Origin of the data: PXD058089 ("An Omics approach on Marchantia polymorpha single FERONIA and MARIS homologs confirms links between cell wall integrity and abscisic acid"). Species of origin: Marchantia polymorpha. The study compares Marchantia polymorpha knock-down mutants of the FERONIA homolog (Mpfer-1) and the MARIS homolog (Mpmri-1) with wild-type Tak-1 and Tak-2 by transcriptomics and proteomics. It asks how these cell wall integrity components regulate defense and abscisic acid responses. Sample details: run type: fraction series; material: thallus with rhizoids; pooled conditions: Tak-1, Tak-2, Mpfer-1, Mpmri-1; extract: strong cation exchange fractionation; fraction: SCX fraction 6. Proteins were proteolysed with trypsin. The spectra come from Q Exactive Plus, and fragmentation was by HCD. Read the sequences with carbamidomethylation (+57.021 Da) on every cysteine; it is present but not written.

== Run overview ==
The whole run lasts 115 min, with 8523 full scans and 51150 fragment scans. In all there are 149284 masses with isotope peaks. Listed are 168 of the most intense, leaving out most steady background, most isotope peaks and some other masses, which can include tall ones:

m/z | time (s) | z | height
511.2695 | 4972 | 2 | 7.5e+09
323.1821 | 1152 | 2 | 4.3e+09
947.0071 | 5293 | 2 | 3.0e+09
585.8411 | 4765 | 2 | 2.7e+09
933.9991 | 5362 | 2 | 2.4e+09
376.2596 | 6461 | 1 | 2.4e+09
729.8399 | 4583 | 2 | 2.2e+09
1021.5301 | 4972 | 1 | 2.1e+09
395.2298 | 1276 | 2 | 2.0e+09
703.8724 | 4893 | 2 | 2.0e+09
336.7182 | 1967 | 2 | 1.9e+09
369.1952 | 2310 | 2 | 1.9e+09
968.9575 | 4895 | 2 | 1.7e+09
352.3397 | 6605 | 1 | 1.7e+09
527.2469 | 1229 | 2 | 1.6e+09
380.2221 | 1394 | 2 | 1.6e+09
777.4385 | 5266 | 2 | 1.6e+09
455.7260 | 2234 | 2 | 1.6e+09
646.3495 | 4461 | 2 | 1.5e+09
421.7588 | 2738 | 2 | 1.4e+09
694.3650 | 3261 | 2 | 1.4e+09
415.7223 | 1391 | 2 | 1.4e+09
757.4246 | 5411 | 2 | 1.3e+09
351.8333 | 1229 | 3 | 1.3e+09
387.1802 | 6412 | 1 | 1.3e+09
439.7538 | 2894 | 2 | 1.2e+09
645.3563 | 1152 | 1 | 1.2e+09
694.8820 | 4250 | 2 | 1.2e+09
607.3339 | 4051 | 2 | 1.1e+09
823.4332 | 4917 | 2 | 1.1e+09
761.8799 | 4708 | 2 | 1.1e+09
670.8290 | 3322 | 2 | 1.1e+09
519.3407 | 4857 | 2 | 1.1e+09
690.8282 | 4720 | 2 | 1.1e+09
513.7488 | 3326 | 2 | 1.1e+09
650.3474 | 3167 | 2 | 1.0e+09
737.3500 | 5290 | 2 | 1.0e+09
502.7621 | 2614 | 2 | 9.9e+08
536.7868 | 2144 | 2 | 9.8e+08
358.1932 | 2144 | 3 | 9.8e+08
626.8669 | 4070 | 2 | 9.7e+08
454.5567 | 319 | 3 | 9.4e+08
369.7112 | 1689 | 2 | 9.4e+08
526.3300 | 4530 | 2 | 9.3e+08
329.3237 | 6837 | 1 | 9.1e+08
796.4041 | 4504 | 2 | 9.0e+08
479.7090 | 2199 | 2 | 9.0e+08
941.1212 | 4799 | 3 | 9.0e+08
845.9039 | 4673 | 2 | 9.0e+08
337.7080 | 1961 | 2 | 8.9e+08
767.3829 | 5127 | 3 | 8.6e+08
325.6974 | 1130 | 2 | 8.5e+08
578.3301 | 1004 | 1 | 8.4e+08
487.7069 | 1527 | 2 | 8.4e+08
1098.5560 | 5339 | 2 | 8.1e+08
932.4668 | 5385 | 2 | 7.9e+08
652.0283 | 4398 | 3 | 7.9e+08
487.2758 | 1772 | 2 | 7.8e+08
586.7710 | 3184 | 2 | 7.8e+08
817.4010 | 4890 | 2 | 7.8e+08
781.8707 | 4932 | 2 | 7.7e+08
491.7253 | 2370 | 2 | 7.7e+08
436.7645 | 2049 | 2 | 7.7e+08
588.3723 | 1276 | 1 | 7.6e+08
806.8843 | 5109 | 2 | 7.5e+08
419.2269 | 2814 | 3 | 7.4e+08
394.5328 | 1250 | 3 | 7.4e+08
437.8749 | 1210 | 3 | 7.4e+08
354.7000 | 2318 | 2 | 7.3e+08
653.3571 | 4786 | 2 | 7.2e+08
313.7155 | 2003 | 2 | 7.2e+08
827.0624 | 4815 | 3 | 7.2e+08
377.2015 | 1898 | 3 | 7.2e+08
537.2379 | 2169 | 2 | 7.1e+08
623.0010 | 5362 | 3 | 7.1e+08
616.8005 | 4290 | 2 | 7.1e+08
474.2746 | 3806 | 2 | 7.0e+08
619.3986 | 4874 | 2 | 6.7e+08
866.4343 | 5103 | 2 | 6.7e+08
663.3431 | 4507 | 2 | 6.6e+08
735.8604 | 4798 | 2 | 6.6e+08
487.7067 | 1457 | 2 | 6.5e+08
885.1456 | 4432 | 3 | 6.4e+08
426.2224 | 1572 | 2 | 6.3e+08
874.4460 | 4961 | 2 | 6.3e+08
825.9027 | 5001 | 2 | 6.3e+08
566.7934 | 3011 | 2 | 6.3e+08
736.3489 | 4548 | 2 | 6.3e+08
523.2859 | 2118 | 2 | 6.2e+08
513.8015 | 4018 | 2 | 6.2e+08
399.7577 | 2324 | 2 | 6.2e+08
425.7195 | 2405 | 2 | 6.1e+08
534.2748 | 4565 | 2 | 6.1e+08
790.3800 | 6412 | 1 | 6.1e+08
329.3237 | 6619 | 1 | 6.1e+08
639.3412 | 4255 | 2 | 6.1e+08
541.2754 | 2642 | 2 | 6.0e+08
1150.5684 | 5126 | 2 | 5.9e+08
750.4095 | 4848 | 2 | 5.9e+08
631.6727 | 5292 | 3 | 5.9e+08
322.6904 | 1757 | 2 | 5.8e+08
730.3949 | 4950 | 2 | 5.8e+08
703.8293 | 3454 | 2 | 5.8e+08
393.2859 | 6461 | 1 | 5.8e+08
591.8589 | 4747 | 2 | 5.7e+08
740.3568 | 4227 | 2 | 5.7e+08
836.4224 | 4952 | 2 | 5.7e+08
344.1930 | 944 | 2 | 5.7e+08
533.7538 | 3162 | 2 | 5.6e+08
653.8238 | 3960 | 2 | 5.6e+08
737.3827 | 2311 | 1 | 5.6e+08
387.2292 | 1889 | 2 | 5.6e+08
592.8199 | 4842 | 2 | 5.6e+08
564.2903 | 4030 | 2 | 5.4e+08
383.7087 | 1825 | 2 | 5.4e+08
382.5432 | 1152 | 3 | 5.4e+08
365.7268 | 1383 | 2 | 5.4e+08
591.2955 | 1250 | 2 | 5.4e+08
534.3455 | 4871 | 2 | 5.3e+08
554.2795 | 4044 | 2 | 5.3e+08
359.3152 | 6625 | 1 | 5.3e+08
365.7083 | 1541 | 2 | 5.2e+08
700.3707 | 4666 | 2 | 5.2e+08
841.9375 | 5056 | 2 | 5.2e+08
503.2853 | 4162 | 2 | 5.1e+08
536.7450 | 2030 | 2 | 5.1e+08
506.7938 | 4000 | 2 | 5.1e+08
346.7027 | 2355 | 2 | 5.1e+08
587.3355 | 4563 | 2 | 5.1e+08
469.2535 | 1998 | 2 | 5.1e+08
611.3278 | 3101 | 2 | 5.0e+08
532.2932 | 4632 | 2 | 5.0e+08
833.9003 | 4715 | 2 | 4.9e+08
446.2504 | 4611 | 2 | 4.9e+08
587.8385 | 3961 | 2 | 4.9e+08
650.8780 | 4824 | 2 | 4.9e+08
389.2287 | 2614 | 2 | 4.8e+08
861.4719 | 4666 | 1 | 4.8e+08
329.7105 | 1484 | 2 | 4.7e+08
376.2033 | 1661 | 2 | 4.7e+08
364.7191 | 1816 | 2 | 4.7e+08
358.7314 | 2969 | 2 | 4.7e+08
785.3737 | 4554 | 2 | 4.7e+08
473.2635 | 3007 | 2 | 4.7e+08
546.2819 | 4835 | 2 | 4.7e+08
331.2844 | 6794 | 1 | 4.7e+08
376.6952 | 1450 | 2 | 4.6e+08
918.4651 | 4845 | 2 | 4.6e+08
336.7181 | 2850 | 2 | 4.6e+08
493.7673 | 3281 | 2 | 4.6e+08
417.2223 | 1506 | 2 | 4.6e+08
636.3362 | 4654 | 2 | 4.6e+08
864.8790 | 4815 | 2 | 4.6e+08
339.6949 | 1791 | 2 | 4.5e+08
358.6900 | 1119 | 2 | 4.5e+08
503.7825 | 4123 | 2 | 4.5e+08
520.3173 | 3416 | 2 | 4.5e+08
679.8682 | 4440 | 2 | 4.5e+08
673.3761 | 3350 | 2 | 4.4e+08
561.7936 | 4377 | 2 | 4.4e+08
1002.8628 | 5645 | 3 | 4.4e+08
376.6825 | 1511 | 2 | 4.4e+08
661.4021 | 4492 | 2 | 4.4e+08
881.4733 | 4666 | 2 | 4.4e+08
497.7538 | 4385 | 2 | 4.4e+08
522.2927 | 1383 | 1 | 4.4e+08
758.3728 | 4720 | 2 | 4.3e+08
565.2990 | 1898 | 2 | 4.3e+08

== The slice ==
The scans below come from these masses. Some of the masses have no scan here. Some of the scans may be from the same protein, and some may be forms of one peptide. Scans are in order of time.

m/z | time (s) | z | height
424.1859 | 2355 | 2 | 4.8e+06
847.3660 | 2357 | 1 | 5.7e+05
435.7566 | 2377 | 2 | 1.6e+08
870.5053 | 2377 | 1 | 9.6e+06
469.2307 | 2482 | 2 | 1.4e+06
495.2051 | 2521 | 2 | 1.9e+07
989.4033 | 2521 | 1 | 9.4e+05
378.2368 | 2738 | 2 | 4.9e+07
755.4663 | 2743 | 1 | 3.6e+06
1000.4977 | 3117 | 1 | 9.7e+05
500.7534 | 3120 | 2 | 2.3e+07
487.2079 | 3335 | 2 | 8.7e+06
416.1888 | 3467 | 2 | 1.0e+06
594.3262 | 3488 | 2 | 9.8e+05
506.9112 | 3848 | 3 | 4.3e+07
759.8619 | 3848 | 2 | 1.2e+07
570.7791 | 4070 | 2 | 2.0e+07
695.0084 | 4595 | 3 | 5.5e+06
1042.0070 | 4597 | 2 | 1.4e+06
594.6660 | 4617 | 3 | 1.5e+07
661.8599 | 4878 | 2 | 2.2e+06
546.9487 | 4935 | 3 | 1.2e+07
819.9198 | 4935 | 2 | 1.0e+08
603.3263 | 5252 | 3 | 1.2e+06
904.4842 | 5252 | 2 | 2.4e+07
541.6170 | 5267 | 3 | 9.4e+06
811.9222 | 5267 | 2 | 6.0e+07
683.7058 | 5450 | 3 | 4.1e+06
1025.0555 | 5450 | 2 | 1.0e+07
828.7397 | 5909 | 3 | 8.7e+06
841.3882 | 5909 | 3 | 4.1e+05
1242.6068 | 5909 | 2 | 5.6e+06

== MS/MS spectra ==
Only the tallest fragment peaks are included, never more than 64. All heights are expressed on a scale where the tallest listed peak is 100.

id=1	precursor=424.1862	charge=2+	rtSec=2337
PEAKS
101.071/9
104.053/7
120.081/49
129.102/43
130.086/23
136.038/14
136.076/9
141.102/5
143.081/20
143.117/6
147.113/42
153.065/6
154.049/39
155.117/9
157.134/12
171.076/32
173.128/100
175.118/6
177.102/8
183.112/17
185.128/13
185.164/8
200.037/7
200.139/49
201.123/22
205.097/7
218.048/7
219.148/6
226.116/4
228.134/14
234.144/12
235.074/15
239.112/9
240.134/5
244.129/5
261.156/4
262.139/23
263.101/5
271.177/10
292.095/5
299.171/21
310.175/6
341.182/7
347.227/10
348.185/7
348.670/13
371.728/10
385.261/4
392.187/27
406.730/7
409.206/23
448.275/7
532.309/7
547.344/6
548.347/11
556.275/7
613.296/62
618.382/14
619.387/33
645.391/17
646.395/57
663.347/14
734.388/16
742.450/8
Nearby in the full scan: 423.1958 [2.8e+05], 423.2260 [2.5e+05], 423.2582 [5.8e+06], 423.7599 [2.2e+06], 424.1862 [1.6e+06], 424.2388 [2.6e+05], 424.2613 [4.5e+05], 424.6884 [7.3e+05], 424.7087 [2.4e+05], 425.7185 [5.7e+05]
Marked peaks:
y1 147.113
y2 262.139
y3 409.206
y4 556.275
y5 613.296
b2 235.074
b3 292.095
y1-H2O 129.102
y1-NH3 130.086
y2-H2O 244.129
b2-CH4SO 171.076
precursor-CH4SO^2 392.187
imm M 104.053
imm F 120.081
Possible identities:
#1 SM[+15.9949]GFFDK (near certain)
Probable second peptide in the scan: IAMALSGGK/2 at m/z 424.24, with b2 185.128, y3 261.156, y4 348.185, y6 532.309, y7 663.347, y8 734.388

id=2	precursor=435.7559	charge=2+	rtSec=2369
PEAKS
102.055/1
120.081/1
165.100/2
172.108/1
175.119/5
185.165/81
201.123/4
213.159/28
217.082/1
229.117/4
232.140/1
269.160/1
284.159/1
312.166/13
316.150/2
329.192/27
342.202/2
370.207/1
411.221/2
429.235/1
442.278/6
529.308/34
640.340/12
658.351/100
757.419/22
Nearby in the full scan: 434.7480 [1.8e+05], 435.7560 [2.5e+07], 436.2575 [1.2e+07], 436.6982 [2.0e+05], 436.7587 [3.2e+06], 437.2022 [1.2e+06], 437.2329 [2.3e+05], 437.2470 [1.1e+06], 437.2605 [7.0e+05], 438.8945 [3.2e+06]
Marked peaks:
y1 175.119
y2 232.140
y3 329.192
y4 442.278
y5 529.308
y6 658.351
y7 757.419
b2 213.159
b3 342.202
b4 429.235
y3-NH3 312.166
y6-H2O 640.340
y7-H2O^2 370.207
b4-H2O 411.221
a2 185.165
internal SI 201.123
internal ES 217.082
internal VE 229.117
internal VES 316.150
imm E 102.055
Possible identities:
#1 IVESIPGR (near certain)

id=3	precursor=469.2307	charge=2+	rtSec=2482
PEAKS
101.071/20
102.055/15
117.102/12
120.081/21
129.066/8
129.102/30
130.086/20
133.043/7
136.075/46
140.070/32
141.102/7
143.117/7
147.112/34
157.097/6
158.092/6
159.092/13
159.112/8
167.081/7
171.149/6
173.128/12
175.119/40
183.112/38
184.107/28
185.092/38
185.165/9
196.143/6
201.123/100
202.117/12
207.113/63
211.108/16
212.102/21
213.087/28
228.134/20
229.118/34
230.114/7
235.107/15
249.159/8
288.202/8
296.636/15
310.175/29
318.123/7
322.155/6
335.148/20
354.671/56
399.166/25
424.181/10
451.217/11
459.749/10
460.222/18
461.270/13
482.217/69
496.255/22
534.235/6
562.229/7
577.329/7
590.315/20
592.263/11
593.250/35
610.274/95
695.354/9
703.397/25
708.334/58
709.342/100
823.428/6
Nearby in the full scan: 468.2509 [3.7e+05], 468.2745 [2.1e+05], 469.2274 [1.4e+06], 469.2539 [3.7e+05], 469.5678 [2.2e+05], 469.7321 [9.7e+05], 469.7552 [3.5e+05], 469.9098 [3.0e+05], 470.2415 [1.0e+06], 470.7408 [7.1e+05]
Marked peaks:
y1 175.119
y2 335.148
y3 482.217
y4 610.274
y5 709.342
b2 229.118
y1-NH3 158.092
y2-NH3 318.123
y4-H2O 592.263
y4-NH3 593.250
b2-H2O 211.108
b3-H2O 310.175
a1 102.055
a2 201.123
precursor-H2O^2 460.222
internal VQ 228.134
imm Q 101.071
imm F 120.081
imm C(cam) 133.043
Possible identities:
#1 EVVQFCR (near certain)

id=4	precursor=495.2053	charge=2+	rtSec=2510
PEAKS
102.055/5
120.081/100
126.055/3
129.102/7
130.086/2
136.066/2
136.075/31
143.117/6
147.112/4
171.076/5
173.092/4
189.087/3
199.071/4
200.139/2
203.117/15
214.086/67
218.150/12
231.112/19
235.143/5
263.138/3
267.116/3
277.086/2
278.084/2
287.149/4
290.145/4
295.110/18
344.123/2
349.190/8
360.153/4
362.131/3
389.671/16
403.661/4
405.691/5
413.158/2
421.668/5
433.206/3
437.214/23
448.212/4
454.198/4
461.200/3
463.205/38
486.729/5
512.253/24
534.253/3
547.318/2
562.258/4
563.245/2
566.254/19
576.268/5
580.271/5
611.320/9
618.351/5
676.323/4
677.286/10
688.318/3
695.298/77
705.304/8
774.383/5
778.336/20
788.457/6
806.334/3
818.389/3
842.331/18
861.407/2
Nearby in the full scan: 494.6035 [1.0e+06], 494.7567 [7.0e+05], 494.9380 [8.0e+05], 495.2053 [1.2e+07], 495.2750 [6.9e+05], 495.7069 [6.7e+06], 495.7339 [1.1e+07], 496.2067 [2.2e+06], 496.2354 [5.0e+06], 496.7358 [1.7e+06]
Marked peaks:
y2 290.145
y3 437.214
y4 566.254
y5 695.298
y6 842.331
y6^2 421.668
b2 295.110
y5-H2O 677.286
y6-CH4SO 778.336
y6-CH4SO^2 389.671
y6-NH3^2 413.158
b2-CH4SO 231.112
b3-CH4SO 360.153
a2 267.116
precursor-CH4SO^2 463.205
internal M[+15.9949]E 277.086
internal EEFR 562.258
imm E 102.055
imm F 120.081
Possible identities:
#1 FM[+15.9949]EEFRD (near certain)

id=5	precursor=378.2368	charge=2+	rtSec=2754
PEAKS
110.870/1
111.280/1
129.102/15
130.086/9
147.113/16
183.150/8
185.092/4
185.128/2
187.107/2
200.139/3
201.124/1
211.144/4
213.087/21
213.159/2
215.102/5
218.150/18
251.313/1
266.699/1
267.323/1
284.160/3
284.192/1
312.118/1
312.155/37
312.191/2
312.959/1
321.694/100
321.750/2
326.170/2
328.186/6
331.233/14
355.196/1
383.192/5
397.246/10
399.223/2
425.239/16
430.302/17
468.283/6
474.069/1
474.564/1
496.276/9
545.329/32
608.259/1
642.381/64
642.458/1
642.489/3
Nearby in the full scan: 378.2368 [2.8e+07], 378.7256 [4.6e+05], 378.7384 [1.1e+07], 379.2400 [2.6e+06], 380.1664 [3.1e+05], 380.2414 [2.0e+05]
Marked peaks:
y1 147.113
y2 218.150
y3 331.233
y4 430.302
y5 545.329
y6 642.381
y6^2 321.694
b2 211.144
b3 326.170
b4 425.239
y1-H2O 129.102
y1-NH3 130.086
y2-H2O 200.139
y2-NH3 201.124
a2 183.150
a4 397.246
internal PD-CO 185.092
internal IA 185.128
internal DV-CO 187.107
internal PD 213.087
internal VI 213.159
internal DV 215.102
internal PDV 312.155
internal DVI 328.186
internal DVIA 399.223
internal PDVIA 496.276
Possible identities:
#1 LPDVIAK (near certain)

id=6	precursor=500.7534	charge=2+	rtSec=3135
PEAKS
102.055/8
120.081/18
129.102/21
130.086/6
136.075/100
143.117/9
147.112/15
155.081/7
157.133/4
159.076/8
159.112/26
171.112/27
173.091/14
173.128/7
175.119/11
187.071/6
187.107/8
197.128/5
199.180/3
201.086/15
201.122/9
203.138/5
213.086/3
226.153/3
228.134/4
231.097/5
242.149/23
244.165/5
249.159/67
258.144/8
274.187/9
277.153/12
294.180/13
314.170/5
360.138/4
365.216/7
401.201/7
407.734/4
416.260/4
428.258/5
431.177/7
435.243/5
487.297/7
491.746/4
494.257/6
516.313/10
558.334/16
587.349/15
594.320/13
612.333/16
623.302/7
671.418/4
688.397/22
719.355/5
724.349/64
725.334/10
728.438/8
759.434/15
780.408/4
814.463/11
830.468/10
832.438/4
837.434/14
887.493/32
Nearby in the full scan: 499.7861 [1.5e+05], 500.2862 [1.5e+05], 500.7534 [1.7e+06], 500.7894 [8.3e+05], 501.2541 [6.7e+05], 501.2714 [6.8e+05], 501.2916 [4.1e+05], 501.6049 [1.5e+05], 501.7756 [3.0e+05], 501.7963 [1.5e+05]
Marked peaks:
y1 147.112
y2 294.180
y3 365.216
y4 494.257
y5 623.302
y6 724.349
y7 837.434
b2 277.153
y1-H2O 129.102
y1-NH3 130.086
a2 249.159
precursor-H2O^2 491.746
internal EA-CO 173.091
internal EA 201.086
internal TE-H2O 213.086
internal TE 231.097
internal TEE 360.138
internal TEEA 431.177
imm E 102.055
imm F 120.081
imm Y 136.075
Possible identities:
#1 YLTEEAFK (near certain)
Probable second peptide in the scan: IGAATALEVR/2 at m/z 500.79, with b2 171.112, y1 175.119, b3 242.149, y2 274.187, y4 516.313, y5 587.349, y6 688.397, y7 759.434, y8 830.468, y9 887.493

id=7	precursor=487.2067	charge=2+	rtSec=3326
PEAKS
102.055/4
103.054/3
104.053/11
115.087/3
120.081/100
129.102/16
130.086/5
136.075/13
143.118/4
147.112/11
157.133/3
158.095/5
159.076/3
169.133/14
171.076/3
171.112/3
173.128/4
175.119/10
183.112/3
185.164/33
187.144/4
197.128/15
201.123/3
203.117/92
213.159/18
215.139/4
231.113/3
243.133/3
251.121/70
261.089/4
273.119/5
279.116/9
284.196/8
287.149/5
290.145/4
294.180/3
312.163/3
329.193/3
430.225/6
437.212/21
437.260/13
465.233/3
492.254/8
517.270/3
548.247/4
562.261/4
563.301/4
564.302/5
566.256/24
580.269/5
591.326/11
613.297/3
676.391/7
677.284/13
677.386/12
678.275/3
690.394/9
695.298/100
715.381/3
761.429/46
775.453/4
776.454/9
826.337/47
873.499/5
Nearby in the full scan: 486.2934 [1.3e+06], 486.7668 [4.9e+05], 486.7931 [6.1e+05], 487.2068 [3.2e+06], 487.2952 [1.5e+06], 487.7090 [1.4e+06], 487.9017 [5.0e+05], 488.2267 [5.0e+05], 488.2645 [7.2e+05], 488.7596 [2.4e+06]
Relative to scan 4, the neutral mass is about 16.00 Da lighter. Recurring here: that scan's y2, y3, y4 and y5. Shifted by that mass: scan 4's b2 to 279.116, y6 to 826.337.
Marked peaks:
y2 290.145
y3 437.212
y4 566.256
y5 695.298
y6 826.337
b2 279.116
y2-NH3 273.119
y4-H2O 548.247
y5-H2O 677.284
y5-NH3 678.275
a2 251.121
internal ME 261.089
internal EEFR 562.261
imm E 102.055
imm M 104.053
imm F 120.081
Possible identities:
#1 FMEEFRD (near certain)

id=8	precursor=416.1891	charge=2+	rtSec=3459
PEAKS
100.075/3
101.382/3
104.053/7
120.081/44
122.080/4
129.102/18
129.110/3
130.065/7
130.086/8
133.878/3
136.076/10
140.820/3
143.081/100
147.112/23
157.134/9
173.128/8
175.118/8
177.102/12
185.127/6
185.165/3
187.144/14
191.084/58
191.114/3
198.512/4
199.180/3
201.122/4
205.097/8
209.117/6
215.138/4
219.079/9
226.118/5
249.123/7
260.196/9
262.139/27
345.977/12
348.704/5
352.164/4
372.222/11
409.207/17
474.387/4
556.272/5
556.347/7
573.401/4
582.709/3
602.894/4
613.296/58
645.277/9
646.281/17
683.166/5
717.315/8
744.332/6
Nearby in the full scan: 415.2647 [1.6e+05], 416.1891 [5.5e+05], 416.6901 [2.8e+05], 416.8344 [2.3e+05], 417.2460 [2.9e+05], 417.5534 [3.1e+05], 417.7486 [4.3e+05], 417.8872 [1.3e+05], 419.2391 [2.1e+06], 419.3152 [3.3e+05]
Relative to scan 1, the neutral mass is about 15.99 Da lighter. Shared peaks include that scan's y1, y2, y3, y4 and y5. Moved by the same mass: scan 1's b2 to 219.079.
Marked peaks:
y1 147.112
y2 262.139
y3 409.207
y4 556.272
y5 613.296
y6 744.332
b2 219.079
y1-H2O 129.102
y1-NH3 130.086
a2 191.084
internal GF-CO 177.102
internal GF 205.097
internal GFF 352.164
imm M 104.053
imm F 120.081
Possible identities:
#1 SMGFFDK (near certain)

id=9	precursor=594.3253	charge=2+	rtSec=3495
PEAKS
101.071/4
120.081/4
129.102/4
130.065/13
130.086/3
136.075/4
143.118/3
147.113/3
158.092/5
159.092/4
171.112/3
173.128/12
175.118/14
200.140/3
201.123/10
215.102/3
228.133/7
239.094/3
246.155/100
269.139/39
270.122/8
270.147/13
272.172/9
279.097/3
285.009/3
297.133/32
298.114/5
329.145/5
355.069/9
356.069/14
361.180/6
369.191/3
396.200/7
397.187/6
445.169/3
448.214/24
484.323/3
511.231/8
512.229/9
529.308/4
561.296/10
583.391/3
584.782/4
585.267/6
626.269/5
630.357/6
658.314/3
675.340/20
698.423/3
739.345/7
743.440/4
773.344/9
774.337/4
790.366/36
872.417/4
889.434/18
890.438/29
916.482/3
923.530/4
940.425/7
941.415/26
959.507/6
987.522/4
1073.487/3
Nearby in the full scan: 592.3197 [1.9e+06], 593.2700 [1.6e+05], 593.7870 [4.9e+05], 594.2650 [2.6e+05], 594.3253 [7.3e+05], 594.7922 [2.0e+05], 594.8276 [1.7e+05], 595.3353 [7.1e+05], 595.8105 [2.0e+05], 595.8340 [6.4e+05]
Marked peaks:
y1 175.118
y2 272.172
y4 484.323
y5 583.391
y6 698.423
y9 987.522
b2 201.123
b9 916.482
y1-NH3 158.092
y9-CH4SO 923.530
a2 173.128
Possible identities:
#1 TVAAM[+15.9949]DVLVPR (very likely)
Probable second peptide in the scan: LNSELTGSIPR/2 at m/z 593.83, with b2 228.133, y5 529.308, y6 630.357, y7 743.440, y9 959.507

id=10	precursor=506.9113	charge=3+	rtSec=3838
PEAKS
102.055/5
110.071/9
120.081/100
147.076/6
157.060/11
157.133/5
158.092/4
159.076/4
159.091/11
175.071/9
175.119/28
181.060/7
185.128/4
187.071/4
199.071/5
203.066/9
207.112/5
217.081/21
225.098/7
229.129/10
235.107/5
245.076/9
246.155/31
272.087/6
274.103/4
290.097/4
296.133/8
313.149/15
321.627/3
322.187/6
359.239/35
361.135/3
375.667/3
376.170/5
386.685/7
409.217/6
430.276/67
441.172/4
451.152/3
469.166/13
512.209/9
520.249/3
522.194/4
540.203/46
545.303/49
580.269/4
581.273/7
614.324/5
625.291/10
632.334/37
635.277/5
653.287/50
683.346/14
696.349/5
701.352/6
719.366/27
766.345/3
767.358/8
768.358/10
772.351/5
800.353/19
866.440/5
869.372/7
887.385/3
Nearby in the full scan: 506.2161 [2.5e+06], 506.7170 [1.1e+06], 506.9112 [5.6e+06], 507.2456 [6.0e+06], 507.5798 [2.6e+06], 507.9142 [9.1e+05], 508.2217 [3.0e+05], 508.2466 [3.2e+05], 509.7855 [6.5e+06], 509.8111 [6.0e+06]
Marked peaks:
y1 175.119
y2 246.155
y3 359.239
y4 430.276
y5 545.303
y6 632.334
y7 719.366
y8 866.440
b2 245.076
b4 469.166
b5 540.203
b6 653.287
b7 800.353
b8 887.385
y1-NH3 158.092
y2-NH3 229.129
y6-H2O 614.324
y7-H2O 701.352
b4-H2O 451.152
b5-H2O 522.194
b6-H2O 635.277
b8-H2O 869.372
a2 217.081
a4 441.172
a5 512.209
a6 625.291
internal SS-CO 147.076
internal SS-H2O 157.060
internal AL-CO 157.133
internal DA-CO 159.076
internal SS 175.071
internal AL 185.128
internal DA 187.071
internal SD 203.066
internal FS-CO 207.112
internal SH 225.098
internal FS 235.107
internal SSD-H2O 272.087
internal SDA 274.103
internal SSD 290.097
internal SHA 296.133
internal HAL 322.187
internal SSDA 361.135
internal SHAL 409.217
imm E 102.055
imm H 110.071
imm F 120.081
Possible identities:
#1 DESHALFSSDAIAR (near certain)

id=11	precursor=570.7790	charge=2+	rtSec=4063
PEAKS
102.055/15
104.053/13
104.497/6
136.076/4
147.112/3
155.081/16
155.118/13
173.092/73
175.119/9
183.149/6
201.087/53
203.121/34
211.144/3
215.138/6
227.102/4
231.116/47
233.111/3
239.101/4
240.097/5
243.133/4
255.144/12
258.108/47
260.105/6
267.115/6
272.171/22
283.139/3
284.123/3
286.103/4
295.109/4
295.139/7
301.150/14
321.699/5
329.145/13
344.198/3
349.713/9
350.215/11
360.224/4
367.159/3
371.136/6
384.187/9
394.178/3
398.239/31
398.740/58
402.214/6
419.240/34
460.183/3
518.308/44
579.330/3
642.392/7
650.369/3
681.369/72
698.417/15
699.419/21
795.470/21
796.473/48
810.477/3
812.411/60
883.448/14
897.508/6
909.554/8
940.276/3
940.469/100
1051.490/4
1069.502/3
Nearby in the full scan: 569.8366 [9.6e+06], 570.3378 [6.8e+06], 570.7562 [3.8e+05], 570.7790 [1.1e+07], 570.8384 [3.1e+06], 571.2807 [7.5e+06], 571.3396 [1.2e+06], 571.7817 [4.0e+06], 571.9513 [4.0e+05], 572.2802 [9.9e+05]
Marked peaks:
y1 175.119
y2 272.171
y3 419.240
y4 518.308
y5 681.369
y6 812.411
y7 883.448
y8 940.469
y9 1069.502
b2 201.087
b3 258.108
b4 329.145
b5 460.183
y2-NH3 255.144
y3-NH3 402.214
b3-H2O 240.097
a2 173.092
a4 301.150
internal GAM 260.105
internal MY-CO 267.115
internal MY 295.109
internal MYV 394.178
imm E 102.055
imm M 104.053
imm Y 136.076
Possible identities:
#1 AEGAMYVFPR (near certain)
Probable second peptide in the scan: VMLPPGAIAAAK/2 at m/z 569.84, with y1 147.112, b2 231.116, b3 344.198, y4 360.224, y8 698.417, y9 795.470

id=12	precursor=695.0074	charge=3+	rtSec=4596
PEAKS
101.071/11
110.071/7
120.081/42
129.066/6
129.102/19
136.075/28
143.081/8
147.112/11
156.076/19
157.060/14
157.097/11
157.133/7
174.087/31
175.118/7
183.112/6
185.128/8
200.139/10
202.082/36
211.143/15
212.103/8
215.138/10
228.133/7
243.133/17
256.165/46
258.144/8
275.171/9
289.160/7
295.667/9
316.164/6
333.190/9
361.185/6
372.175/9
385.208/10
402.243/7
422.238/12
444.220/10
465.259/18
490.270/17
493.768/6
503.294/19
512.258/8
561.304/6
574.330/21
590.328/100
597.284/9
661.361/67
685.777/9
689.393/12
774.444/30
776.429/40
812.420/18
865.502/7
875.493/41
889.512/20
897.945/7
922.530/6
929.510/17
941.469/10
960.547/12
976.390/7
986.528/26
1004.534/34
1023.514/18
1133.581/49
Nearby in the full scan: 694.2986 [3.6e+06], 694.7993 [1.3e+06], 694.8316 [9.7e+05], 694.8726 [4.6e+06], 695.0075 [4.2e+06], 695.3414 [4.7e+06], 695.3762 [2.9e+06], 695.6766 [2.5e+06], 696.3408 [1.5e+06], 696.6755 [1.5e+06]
Marked peaks:
y1 147.112
y2 275.171
y3 422.238
y5 590.328
y5^2 295.667
y6 689.393
y7 776.429
y8 889.512
y9 960.547
y17^2 897.945
y18^2 941.469
b2 202.082
b10 976.390
y1-H2O 129.102
y2-NH3 258.144
a2 174.087
internal PAF 316.164
internal PAFQ 444.220
imm Q 101.071
imm F 120.081
Possible identities:
#1 NSSGDGDKSQFALSVPAFQK (near certain)
Probable second peptide in the scan: AAIEETLSATLNR/2 at m/z 694.87, with b2 143.081, y1 175.118, b3 256.165, y2 289.160, b4 385.208, y3 402.243, y4 503.294, y5 574.330, y6 661.361, y7 774.444, y8 875.493, y9 1004.534, y10 1133.581

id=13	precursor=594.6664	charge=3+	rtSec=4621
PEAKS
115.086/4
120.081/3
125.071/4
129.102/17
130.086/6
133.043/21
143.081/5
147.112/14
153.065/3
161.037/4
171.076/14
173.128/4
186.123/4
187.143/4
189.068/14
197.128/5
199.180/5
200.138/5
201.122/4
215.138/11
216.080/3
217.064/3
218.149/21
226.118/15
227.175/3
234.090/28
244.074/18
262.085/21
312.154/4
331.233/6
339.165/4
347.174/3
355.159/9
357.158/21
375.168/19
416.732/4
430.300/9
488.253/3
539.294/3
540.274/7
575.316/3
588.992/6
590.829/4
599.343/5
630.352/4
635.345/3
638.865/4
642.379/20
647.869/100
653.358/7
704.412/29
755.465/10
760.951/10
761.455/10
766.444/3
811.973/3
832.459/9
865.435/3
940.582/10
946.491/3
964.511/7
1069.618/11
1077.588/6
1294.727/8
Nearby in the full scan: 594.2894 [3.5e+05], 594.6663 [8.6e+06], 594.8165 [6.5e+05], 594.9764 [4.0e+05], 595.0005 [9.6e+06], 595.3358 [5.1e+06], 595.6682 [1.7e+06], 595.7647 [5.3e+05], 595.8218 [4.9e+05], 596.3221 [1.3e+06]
Compared with scan 5, the neutral mass is about 1026.52 Da heavier. Recurring here: scan 5's y1, y2, y3, y4 and y6.
Marked peaks:
y1 147.112
y2 218.149
y3 331.233
y4 430.300
y6 642.379
y7 755.465
y9 940.582
y10 1069.618
y11^2 599.343
y12 1294.727
y12^2 647.869
y13^2 704.412
y14^2 760.951
b2 262.085
b3 375.168
b4 488.253
y1-H2O 129.102
y1-NH3 130.086
y2-H2O 200.138
y2-NH3 201.122
y11-NH3^2 590.829
y12-H2O^2 638.865
b2-H2O 244.074
b3-H2O 357.158
a1 133.043
a2 234.090
a3 347.174
precursor-NH3^3 588.992
internal GK 186.123
internal TI-CO 187.143
internal TI-H2O 197.128
internal IL-CO 199.180
internal TI 215.138
internal PQ 226.118
internal IL 227.175
internal PDV 312.154
internal PQE 355.159
internal PQEGK 540.274
internal PQEGKL 653.358
y14^2 iso1 761.455
Possible identities:
#1 CTILPQEGKLPDVIAK (near certain)

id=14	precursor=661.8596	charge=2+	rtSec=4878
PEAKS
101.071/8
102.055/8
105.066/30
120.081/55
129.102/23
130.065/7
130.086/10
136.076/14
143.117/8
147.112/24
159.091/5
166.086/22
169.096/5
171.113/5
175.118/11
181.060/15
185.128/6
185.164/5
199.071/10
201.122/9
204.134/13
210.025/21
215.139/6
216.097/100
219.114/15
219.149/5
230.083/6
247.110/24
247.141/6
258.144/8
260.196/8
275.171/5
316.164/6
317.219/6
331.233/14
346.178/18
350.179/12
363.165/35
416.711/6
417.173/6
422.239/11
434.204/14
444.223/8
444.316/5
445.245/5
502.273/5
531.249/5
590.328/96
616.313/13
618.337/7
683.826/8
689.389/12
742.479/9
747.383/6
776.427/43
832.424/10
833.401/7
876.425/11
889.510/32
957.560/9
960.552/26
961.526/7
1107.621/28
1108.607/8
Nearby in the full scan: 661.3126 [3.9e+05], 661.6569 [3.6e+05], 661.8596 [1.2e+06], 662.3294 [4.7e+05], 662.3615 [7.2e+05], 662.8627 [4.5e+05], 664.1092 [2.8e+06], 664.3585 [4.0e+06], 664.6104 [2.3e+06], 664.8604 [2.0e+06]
Compared with scan 12, this peptide measures about 760.30 Da lighter. Recurring here: that scan's y1, y2, y3, y5, y7, y8 and y9. Shifted by that mass: that scan's b10 to 216.097 (b2 here).
Marked peaks:
y1 147.112
y2 275.171
y3 422.239
y5 590.328
y7 776.427
y8 889.510
y9 960.552
y10 1107.621
y11^2 618.337
b2 216.097
b3 363.165
b4 434.204
y1-H2O 129.102
y1-NH3 130.086
y2-NH3 258.144
b2-NH3 199.071
b4-NH3 417.173
b6-H2O 616.313
internal PA 169.096
internal AL 185.128
internal LS 201.122
internal FA 219.114
internal PAF 316.164
internal PAFQ 444.223
imm Q 101.071
imm F 120.081
Possible identities:
#1 SQFALSVPAFQK (near certain)

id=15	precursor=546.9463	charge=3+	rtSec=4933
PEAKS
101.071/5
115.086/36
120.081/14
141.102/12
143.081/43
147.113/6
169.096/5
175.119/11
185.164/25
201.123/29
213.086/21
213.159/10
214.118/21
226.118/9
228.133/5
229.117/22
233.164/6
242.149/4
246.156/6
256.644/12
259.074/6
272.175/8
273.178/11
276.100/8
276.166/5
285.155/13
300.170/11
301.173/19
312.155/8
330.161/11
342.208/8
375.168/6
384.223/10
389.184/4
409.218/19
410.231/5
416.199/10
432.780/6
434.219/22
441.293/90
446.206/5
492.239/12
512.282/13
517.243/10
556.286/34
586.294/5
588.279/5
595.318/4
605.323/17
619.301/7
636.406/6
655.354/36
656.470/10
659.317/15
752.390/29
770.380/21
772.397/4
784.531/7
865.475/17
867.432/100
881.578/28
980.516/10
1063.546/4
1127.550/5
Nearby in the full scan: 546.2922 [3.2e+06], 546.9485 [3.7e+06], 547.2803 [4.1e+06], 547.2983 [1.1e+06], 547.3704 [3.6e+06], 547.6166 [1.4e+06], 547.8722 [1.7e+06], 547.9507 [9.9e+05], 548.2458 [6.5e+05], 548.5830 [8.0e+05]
Marked peaks:
y1 175.119
y2 246.156
y3 409.218
y4 556.286
y5 655.354
y6 770.380
y7 867.432
y7^2 434.219
y8 980.516
y9 1127.550
b2 143.081
b3 214.118
b4 285.155
b5 384.223
b6 512.282
b7 659.317
b8 772.397
y9-CH4SO 1063.546
y10-H2O^2 619.301
b7-CH4SO 595.318
a2 115.086
internal PD 213.086
internal VQ 228.133
internal AAV 242.149
internal QM[+15.9949] 276.100
internal PDV 312.155
internal VQM[+15.9949] 375.168
internal QM[+15.9949]L 389.184
internal AVQM[+15.9949] 446.206
imm Q 101.071
imm F 120.081
Possible identities:
#1 AAAAVQM[+15.9949]LPDVFYAR (near certain)

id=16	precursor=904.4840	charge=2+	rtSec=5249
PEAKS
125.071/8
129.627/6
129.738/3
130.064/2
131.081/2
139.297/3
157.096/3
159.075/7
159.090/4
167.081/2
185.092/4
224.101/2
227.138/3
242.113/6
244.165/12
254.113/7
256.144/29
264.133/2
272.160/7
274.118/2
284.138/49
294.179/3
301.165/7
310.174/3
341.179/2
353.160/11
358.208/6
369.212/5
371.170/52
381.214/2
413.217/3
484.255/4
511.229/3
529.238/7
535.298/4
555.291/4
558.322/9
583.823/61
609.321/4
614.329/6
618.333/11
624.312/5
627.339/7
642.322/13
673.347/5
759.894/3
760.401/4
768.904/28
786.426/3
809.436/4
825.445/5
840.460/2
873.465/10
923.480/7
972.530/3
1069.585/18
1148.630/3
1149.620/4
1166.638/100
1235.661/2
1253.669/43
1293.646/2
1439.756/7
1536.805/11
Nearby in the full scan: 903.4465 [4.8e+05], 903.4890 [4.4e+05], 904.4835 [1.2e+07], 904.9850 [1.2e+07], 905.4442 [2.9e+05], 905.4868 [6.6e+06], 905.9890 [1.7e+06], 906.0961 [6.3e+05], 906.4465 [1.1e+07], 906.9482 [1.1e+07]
Marked peaks:
y2 244.165
y3 358.208
y5 558.322
y6 673.347
y7 786.426
y8 873.465
y9 972.530
y10 1069.585
y10^2 535.298
y11 1166.638
y11^2 583.823
y12 1253.669
y12^2 627.339
y13 1439.756
y14 1536.805
y14^2 768.904
y15^2 825.445
b2 159.075
b3 272.160
b4 369.212
b5 555.291
b6 642.322
y2-NH3 227.138
y3-NH3 341.179
y11-H2O 1148.630
y11-NH3 1149.620
y12-H2O 1235.661
y12-H2O^2 618.333
y14-H2O^2 759.894
b6-H2O 624.312
a2 131.081
a6 614.329
internal SP-CO 157.096
internal SP-H2O 167.081
internal SP 185.092
internal PW-CO 256.144
internal WS 274.118
internal PW 284.138
internal PPV 294.179
internal PWS-H2O 353.160
internal PWS 371.170
internal SPPV 381.214
internal LPWS 484.255
internal PPVSID 609.321
imm W 159.090
y14-H2O^2 iso1 760.401
Possible identities:
#1 SALPWSPPVSIDSINPK (near certain)

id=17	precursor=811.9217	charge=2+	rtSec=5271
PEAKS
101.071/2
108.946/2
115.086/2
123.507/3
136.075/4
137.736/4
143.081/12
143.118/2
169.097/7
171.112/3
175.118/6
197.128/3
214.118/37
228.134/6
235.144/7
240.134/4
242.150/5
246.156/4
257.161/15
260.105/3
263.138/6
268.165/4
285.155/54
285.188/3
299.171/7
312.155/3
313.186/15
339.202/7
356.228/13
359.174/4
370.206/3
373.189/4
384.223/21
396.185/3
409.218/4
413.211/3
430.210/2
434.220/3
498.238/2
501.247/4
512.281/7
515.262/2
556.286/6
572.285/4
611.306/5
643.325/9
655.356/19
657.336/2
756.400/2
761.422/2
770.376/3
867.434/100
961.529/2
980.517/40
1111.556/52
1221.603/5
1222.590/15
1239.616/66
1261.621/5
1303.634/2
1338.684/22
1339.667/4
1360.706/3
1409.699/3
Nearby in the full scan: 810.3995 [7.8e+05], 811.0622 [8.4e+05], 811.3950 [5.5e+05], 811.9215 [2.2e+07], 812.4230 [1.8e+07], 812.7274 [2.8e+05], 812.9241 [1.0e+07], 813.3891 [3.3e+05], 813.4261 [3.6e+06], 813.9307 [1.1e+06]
Compared with scan 15, this peptide measures about 15.99 Da lighter. Shared peaks include scan 15's y2, y3, y4, y5, y6, y7, y7^2 and y8. Shifted by that mass: scan 15's b7 to 643.325, b8 to 756.400, y9 to 1111.556.
Marked peaks:
y1 175.118
y2 246.156
y3 409.218
y4 556.286
y5 655.356
y6 770.376
y7 867.434
y7^2 434.220
y8 980.517
y9 1111.556
y10 1239.616
y11 1338.684
b2 143.081
b3 214.118
b4 285.155
b5 384.223
b6 512.281
b7 643.325
b8 756.400
y10-H2O 1221.603
y10-NH3 1222.590
y10-H2O^2 611.306
a2 115.086
a4 257.161
a5 356.228
internal AV-CO 143.118
internal AV 171.112
internal VQ 228.134
internal AAV 242.150
internal QM 260.105
internal AVQ 299.171
internal PDV 312.155
internal AAAV 313.186
internal VQM 359.174
internal AAVQ 370.206
internal QML 373.189
internal AVQM 430.210
imm Q 101.071
imm Y 136.075
Possible identities:
#1 AAAAVQMLPDVFYAR (near certain)

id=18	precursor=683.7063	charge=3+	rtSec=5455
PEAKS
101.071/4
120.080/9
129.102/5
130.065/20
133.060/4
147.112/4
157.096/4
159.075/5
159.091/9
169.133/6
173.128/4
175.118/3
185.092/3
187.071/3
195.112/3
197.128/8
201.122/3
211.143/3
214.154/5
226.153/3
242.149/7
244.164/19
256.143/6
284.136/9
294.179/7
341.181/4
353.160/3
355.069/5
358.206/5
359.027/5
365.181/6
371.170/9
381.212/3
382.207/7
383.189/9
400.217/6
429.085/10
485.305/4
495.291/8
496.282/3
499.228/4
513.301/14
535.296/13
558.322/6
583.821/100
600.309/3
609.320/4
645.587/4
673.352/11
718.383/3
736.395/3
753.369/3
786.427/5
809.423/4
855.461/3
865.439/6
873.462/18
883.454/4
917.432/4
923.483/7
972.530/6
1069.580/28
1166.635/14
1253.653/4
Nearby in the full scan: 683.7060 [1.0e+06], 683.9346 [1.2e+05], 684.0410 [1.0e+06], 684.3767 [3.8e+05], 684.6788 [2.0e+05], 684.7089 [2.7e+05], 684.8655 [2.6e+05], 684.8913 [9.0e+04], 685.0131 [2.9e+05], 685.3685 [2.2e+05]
Relative to scan 16, this peptide measures about 241.14 Da heavier. The peaks in common include scan 16's y6, y7, y8, y9, y10, y10^2, y11 and y11^2. Shifted by that mass: that scan's b2 to 400.217 (b4 here), b3 to 513.301 (b5 here).
Marked peaks:
y1 147.112
y2 244.164
y3 358.206
y5 558.322
y6 673.352
y7 786.427
y8 873.462
y9 972.530
y10 1069.580
y10^2 535.296
y11 1166.635
y11^2 583.821
b2 242.149
b4 400.217
b5 513.301
y1-H2O 129.102
y2-H2O 226.153
y3-NH3 341.181
b4-H2O 382.207
b4-NH3 383.189
b5-H2O 495.291
a1 101.071
a2 214.154
a5 485.305
internal SP-CO 157.096
internal SA 159.075
internal PV-CO 169.133
internal LS-CO 173.128
internal SP 185.092
internal PP 195.112
internal PV 197.128
internal LS 201.122
internal LP 211.143
internal PW-CO 256.143
internal PW 284.136
internal PPV 294.179
internal PWS-H2O 353.160
internal PWS 371.170
internal SPPV 381.212
internal PPVSID 609.320
imm W 159.091
Possible identities:
#1 QLSALPWSPPVSIDSINPK (near certain)

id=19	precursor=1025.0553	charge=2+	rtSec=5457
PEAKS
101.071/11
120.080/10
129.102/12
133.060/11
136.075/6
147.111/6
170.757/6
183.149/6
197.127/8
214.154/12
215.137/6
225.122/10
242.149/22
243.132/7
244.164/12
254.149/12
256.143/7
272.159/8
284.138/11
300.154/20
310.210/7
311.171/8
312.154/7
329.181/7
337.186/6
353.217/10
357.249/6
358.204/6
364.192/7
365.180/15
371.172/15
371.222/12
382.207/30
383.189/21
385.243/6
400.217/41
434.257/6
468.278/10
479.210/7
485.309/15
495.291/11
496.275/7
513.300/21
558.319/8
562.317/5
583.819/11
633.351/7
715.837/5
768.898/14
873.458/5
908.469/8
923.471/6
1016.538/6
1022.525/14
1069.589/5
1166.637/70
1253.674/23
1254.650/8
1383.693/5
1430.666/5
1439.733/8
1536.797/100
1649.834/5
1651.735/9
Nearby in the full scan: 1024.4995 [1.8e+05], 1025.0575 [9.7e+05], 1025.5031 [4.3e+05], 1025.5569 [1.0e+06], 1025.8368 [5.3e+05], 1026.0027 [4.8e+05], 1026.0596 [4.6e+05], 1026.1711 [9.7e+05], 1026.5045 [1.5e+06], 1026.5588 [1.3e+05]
The same neutral mass as scan 18, in a different charge state and at about the same time. Shared peaks include scan 18's y1, y2, y3, y5, y8, y10, y11 and y11^2.
Marked peaks:
y1 147.111
y2 244.164
y3 358.204
y5 558.319
y8 873.458
y10 1069.589
y11 1166.637
y11^2 583.819
y12 1253.674
y13 1439.733
y14 1536.797
y14^2 768.898
b2 242.149
b3 329.181
b4 400.217
b5 513.300
y1-H2O 129.102
b2-NH3 225.122
b3-H2O 311.171
b3-NH3 312.154
b4-H2O 382.207
b4-NH3 383.189
b5-H2O 495.291
b5-NH3 496.275
a1 101.071
a2 214.154
precursor-NH3^2 1016.538
internal PV 197.127
internal LSA-H2O 254.149
internal PW-CO 256.143
internal LSA 272.159
internal PW 284.138
internal PWS 371.172
internal LSAL 385.243
Possible identities:
#1 QLSALPWSPPVSIDSINPK (near certain)

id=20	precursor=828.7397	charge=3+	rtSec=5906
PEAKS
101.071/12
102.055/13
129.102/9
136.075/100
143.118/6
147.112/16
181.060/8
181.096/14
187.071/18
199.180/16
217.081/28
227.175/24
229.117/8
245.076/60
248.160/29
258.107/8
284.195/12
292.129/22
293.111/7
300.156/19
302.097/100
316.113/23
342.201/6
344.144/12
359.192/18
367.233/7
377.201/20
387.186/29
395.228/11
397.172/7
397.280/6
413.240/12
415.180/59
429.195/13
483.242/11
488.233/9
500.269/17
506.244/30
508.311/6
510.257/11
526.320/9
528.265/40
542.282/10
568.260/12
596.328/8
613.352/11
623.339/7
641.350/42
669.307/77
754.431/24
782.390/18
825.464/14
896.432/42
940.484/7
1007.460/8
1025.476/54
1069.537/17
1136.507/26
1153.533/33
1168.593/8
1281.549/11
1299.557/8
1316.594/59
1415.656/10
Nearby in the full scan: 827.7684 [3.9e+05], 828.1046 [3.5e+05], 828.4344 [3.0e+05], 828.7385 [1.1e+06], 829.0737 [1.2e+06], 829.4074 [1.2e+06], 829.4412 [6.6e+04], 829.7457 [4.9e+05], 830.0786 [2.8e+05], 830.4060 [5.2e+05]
Marked peaks:
y1 147.112
y2 248.160
y3 377.201
y4 506.244
y5 669.307
y6 782.390
y7 896.432
y8 1025.476
y9 1153.533
y10 1316.594
y11 1415.656
b2 245.076
b3 302.097
b4 415.180
b5 528.265
b6 641.350
b7 754.431
b8 825.464
b10 1069.537
y1-H2O 129.102
y3-H2O 359.192
y4-H2O 488.233
y8-H2O 1007.460
y9-NH3 1136.507
y9-H2O^2 568.260
y10-NH3 1299.557
b4-H2O 397.172
b5-H2O 510.257
b6-H2O 623.339
a2 217.081
a4 387.186
a5 500.269
a6 613.352
internal EG 187.071
internal LL-CO 199.180
internal LL 227.175
internal EV 229.117
internal QE 258.107
internal GLL 284.195
internal YQ 292.129
internal YE 293.111
internal EGL 300.156
internal ADE 316.113
internal DEV 344.144
internal GLLL 397.280
internal EGLL 413.240
internal LADE 429.195
imm Q 101.071
imm E 102.055
imm Y 136.075
Possible identities:
#1 DEGLLLLADEVYQENIYEETK (near certain)

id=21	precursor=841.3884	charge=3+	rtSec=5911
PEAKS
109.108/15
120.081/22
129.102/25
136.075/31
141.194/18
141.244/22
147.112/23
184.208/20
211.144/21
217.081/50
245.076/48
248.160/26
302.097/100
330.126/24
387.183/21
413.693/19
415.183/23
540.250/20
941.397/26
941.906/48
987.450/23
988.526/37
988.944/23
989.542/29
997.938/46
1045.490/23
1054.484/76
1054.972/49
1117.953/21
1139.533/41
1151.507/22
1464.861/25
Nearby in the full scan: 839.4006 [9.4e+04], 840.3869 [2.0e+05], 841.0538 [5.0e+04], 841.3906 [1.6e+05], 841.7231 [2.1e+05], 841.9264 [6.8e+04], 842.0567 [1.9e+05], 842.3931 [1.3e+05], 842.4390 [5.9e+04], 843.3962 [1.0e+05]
Marked peaks:
y1 147.112
y2 248.160
y15^2 941.397
y16^2 997.938
y17^2 1054.484
y19^2 1139.533
b2 245.076
b3 302.097
b4 415.183
y1-H2O 129.102
y16-H2O^2 988.944
y17-H2O^2 1045.490
a2 217.081
a4 387.183
imm Y 136.075
y15^2 iso1 941.906
Possible identities:
#1 DEGLLLLADEVYQENIYEETK and a calcium ion in place of two protons (+37.947 Da), position not fixed by the fragments (toss-up)

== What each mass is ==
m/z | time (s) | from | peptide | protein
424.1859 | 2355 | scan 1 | SM[+15.9949]GFFDK | alanine transaminase (A0A176VX62)
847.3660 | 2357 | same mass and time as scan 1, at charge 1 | SM[+15.9949]GFFDK | alanine transaminase (A0A176VX62)
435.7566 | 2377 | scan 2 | IVESIPGR | alanine transaminase (A0A176VX62)
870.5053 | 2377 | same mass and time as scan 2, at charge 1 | IVESIPGR | alanine transaminase (A0A176VX62)
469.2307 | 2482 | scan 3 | EVVQFCR | alanine transaminase (A0A176VX62)
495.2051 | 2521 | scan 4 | FM[+15.9949]EEFRD | alanine transaminase (A0A176VX62)
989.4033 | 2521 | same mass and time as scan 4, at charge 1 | FM[+15.9949]EEFRD | alanine transaminase (A0A176VX62)
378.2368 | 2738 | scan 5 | LPDVIAK | alanine transaminase (A0A176VX62)
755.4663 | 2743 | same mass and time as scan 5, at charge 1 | LPDVIAK | alanine transaminase (A0A176VX62)
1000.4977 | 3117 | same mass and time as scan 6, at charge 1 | YLTEEAFK | asparagine--tRNA ligase (A0AAF6BS79)
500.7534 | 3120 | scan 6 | YLTEEAFK | asparagine--tRNA ligase (A0AAF6BS79)
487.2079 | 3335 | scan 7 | FMEEFRD | alanine transaminase (A0A176VX62)
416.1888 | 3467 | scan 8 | SMGFFDK | alanine transaminase (A0A176VX62)
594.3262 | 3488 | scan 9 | TVAAM[+15.9949]DVLVPR | asparagine--tRNA ligase (A0AAF6BS79)
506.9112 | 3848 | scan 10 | DESHALFSSDAIAR | alanine transaminase (A0A176VX62)
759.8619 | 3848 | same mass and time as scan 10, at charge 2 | DESHALFSSDAIAR | alanine transaminase (A0A176VX62)
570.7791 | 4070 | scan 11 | AEGAMYVFPR | alanine transaminase (A0A176VX62)
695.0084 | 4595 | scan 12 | NSSGDGDKSQFALSVPAFQK | asparagine--tRNA ligase (A0AAF6BS79)
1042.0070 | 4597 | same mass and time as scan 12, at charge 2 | NSSGDGDKSQFALSVPAFQK | asparagine--tRNA ligase (A0AAF6BS79)
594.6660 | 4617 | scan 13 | CTILPQEGKLPDVIAK | alanine transaminase (A0A176VX62)
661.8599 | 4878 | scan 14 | SQFALSVPAFQK | asparagine--tRNA ligase (A0AAF6BS79)
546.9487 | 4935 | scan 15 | AAAAVQM[+15.9949]LPDVFYAR | alanine transaminase (A0A176VX62)
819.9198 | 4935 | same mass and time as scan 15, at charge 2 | AAAAVQM[+15.9949]LPDVFYAR | alanine transaminase (A0A176VX62)
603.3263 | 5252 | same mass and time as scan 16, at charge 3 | SALPWSPPVSIDSINPK | alanine transaminase (A0A176VX62)
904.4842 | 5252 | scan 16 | SALPWSPPVSIDSINPK | alanine transaminase (A0A176VX62)
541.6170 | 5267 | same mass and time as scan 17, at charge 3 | AAAAVQMLPDVFYAR | alanine transaminase (A0A176VX62)
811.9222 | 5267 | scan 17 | AAAAVQMLPDVFYAR | alanine transaminase (A0A176VX62)
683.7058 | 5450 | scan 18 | QLSALPWSPPVSIDSINPK | alanine transaminase (A0A176VX62)
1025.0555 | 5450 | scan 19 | QLSALPWSPPVSIDSINPK | alanine transaminase (A0A176VX62)
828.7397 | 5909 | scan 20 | DEGLLLLADEVYQENIYEETK | alanine transaminase (A0A176VX62)
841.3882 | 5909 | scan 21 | DEGLLLLADEVYQENIYEETK with a calcium ion in place of two protons (+37.947 Da) (unlocalised) (only a guess) | alanine transaminase (A0A176VX62), if the peptide is right
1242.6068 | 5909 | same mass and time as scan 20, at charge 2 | DEGLLLLADEVYQENIYEETK | alanine transaminase (A0A176VX62)

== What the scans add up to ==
- Scans 1, 2, 3, 4, 5, 7, 8, 10, 11, 13, 15, 16, 17, 18, 19 and 20: 12 peptides of alanine transaminase (AXG93_4620s2190, A0A176VX62). These scans cover residues 44-62, 132-145, 149-156, 292-319, 330-336, 442-451, 461-475, 502-517 and 525-531 of its 531 residues. Scan 21 may belong here too.
- Scans 6, 9, 12 and 14: 4 peptides of asparagine--tRNA ligase (Mp_6g15140, A0AAF6BS79). These scans cover residues 139-158, 513-520 and 546-556 of its 636 residues.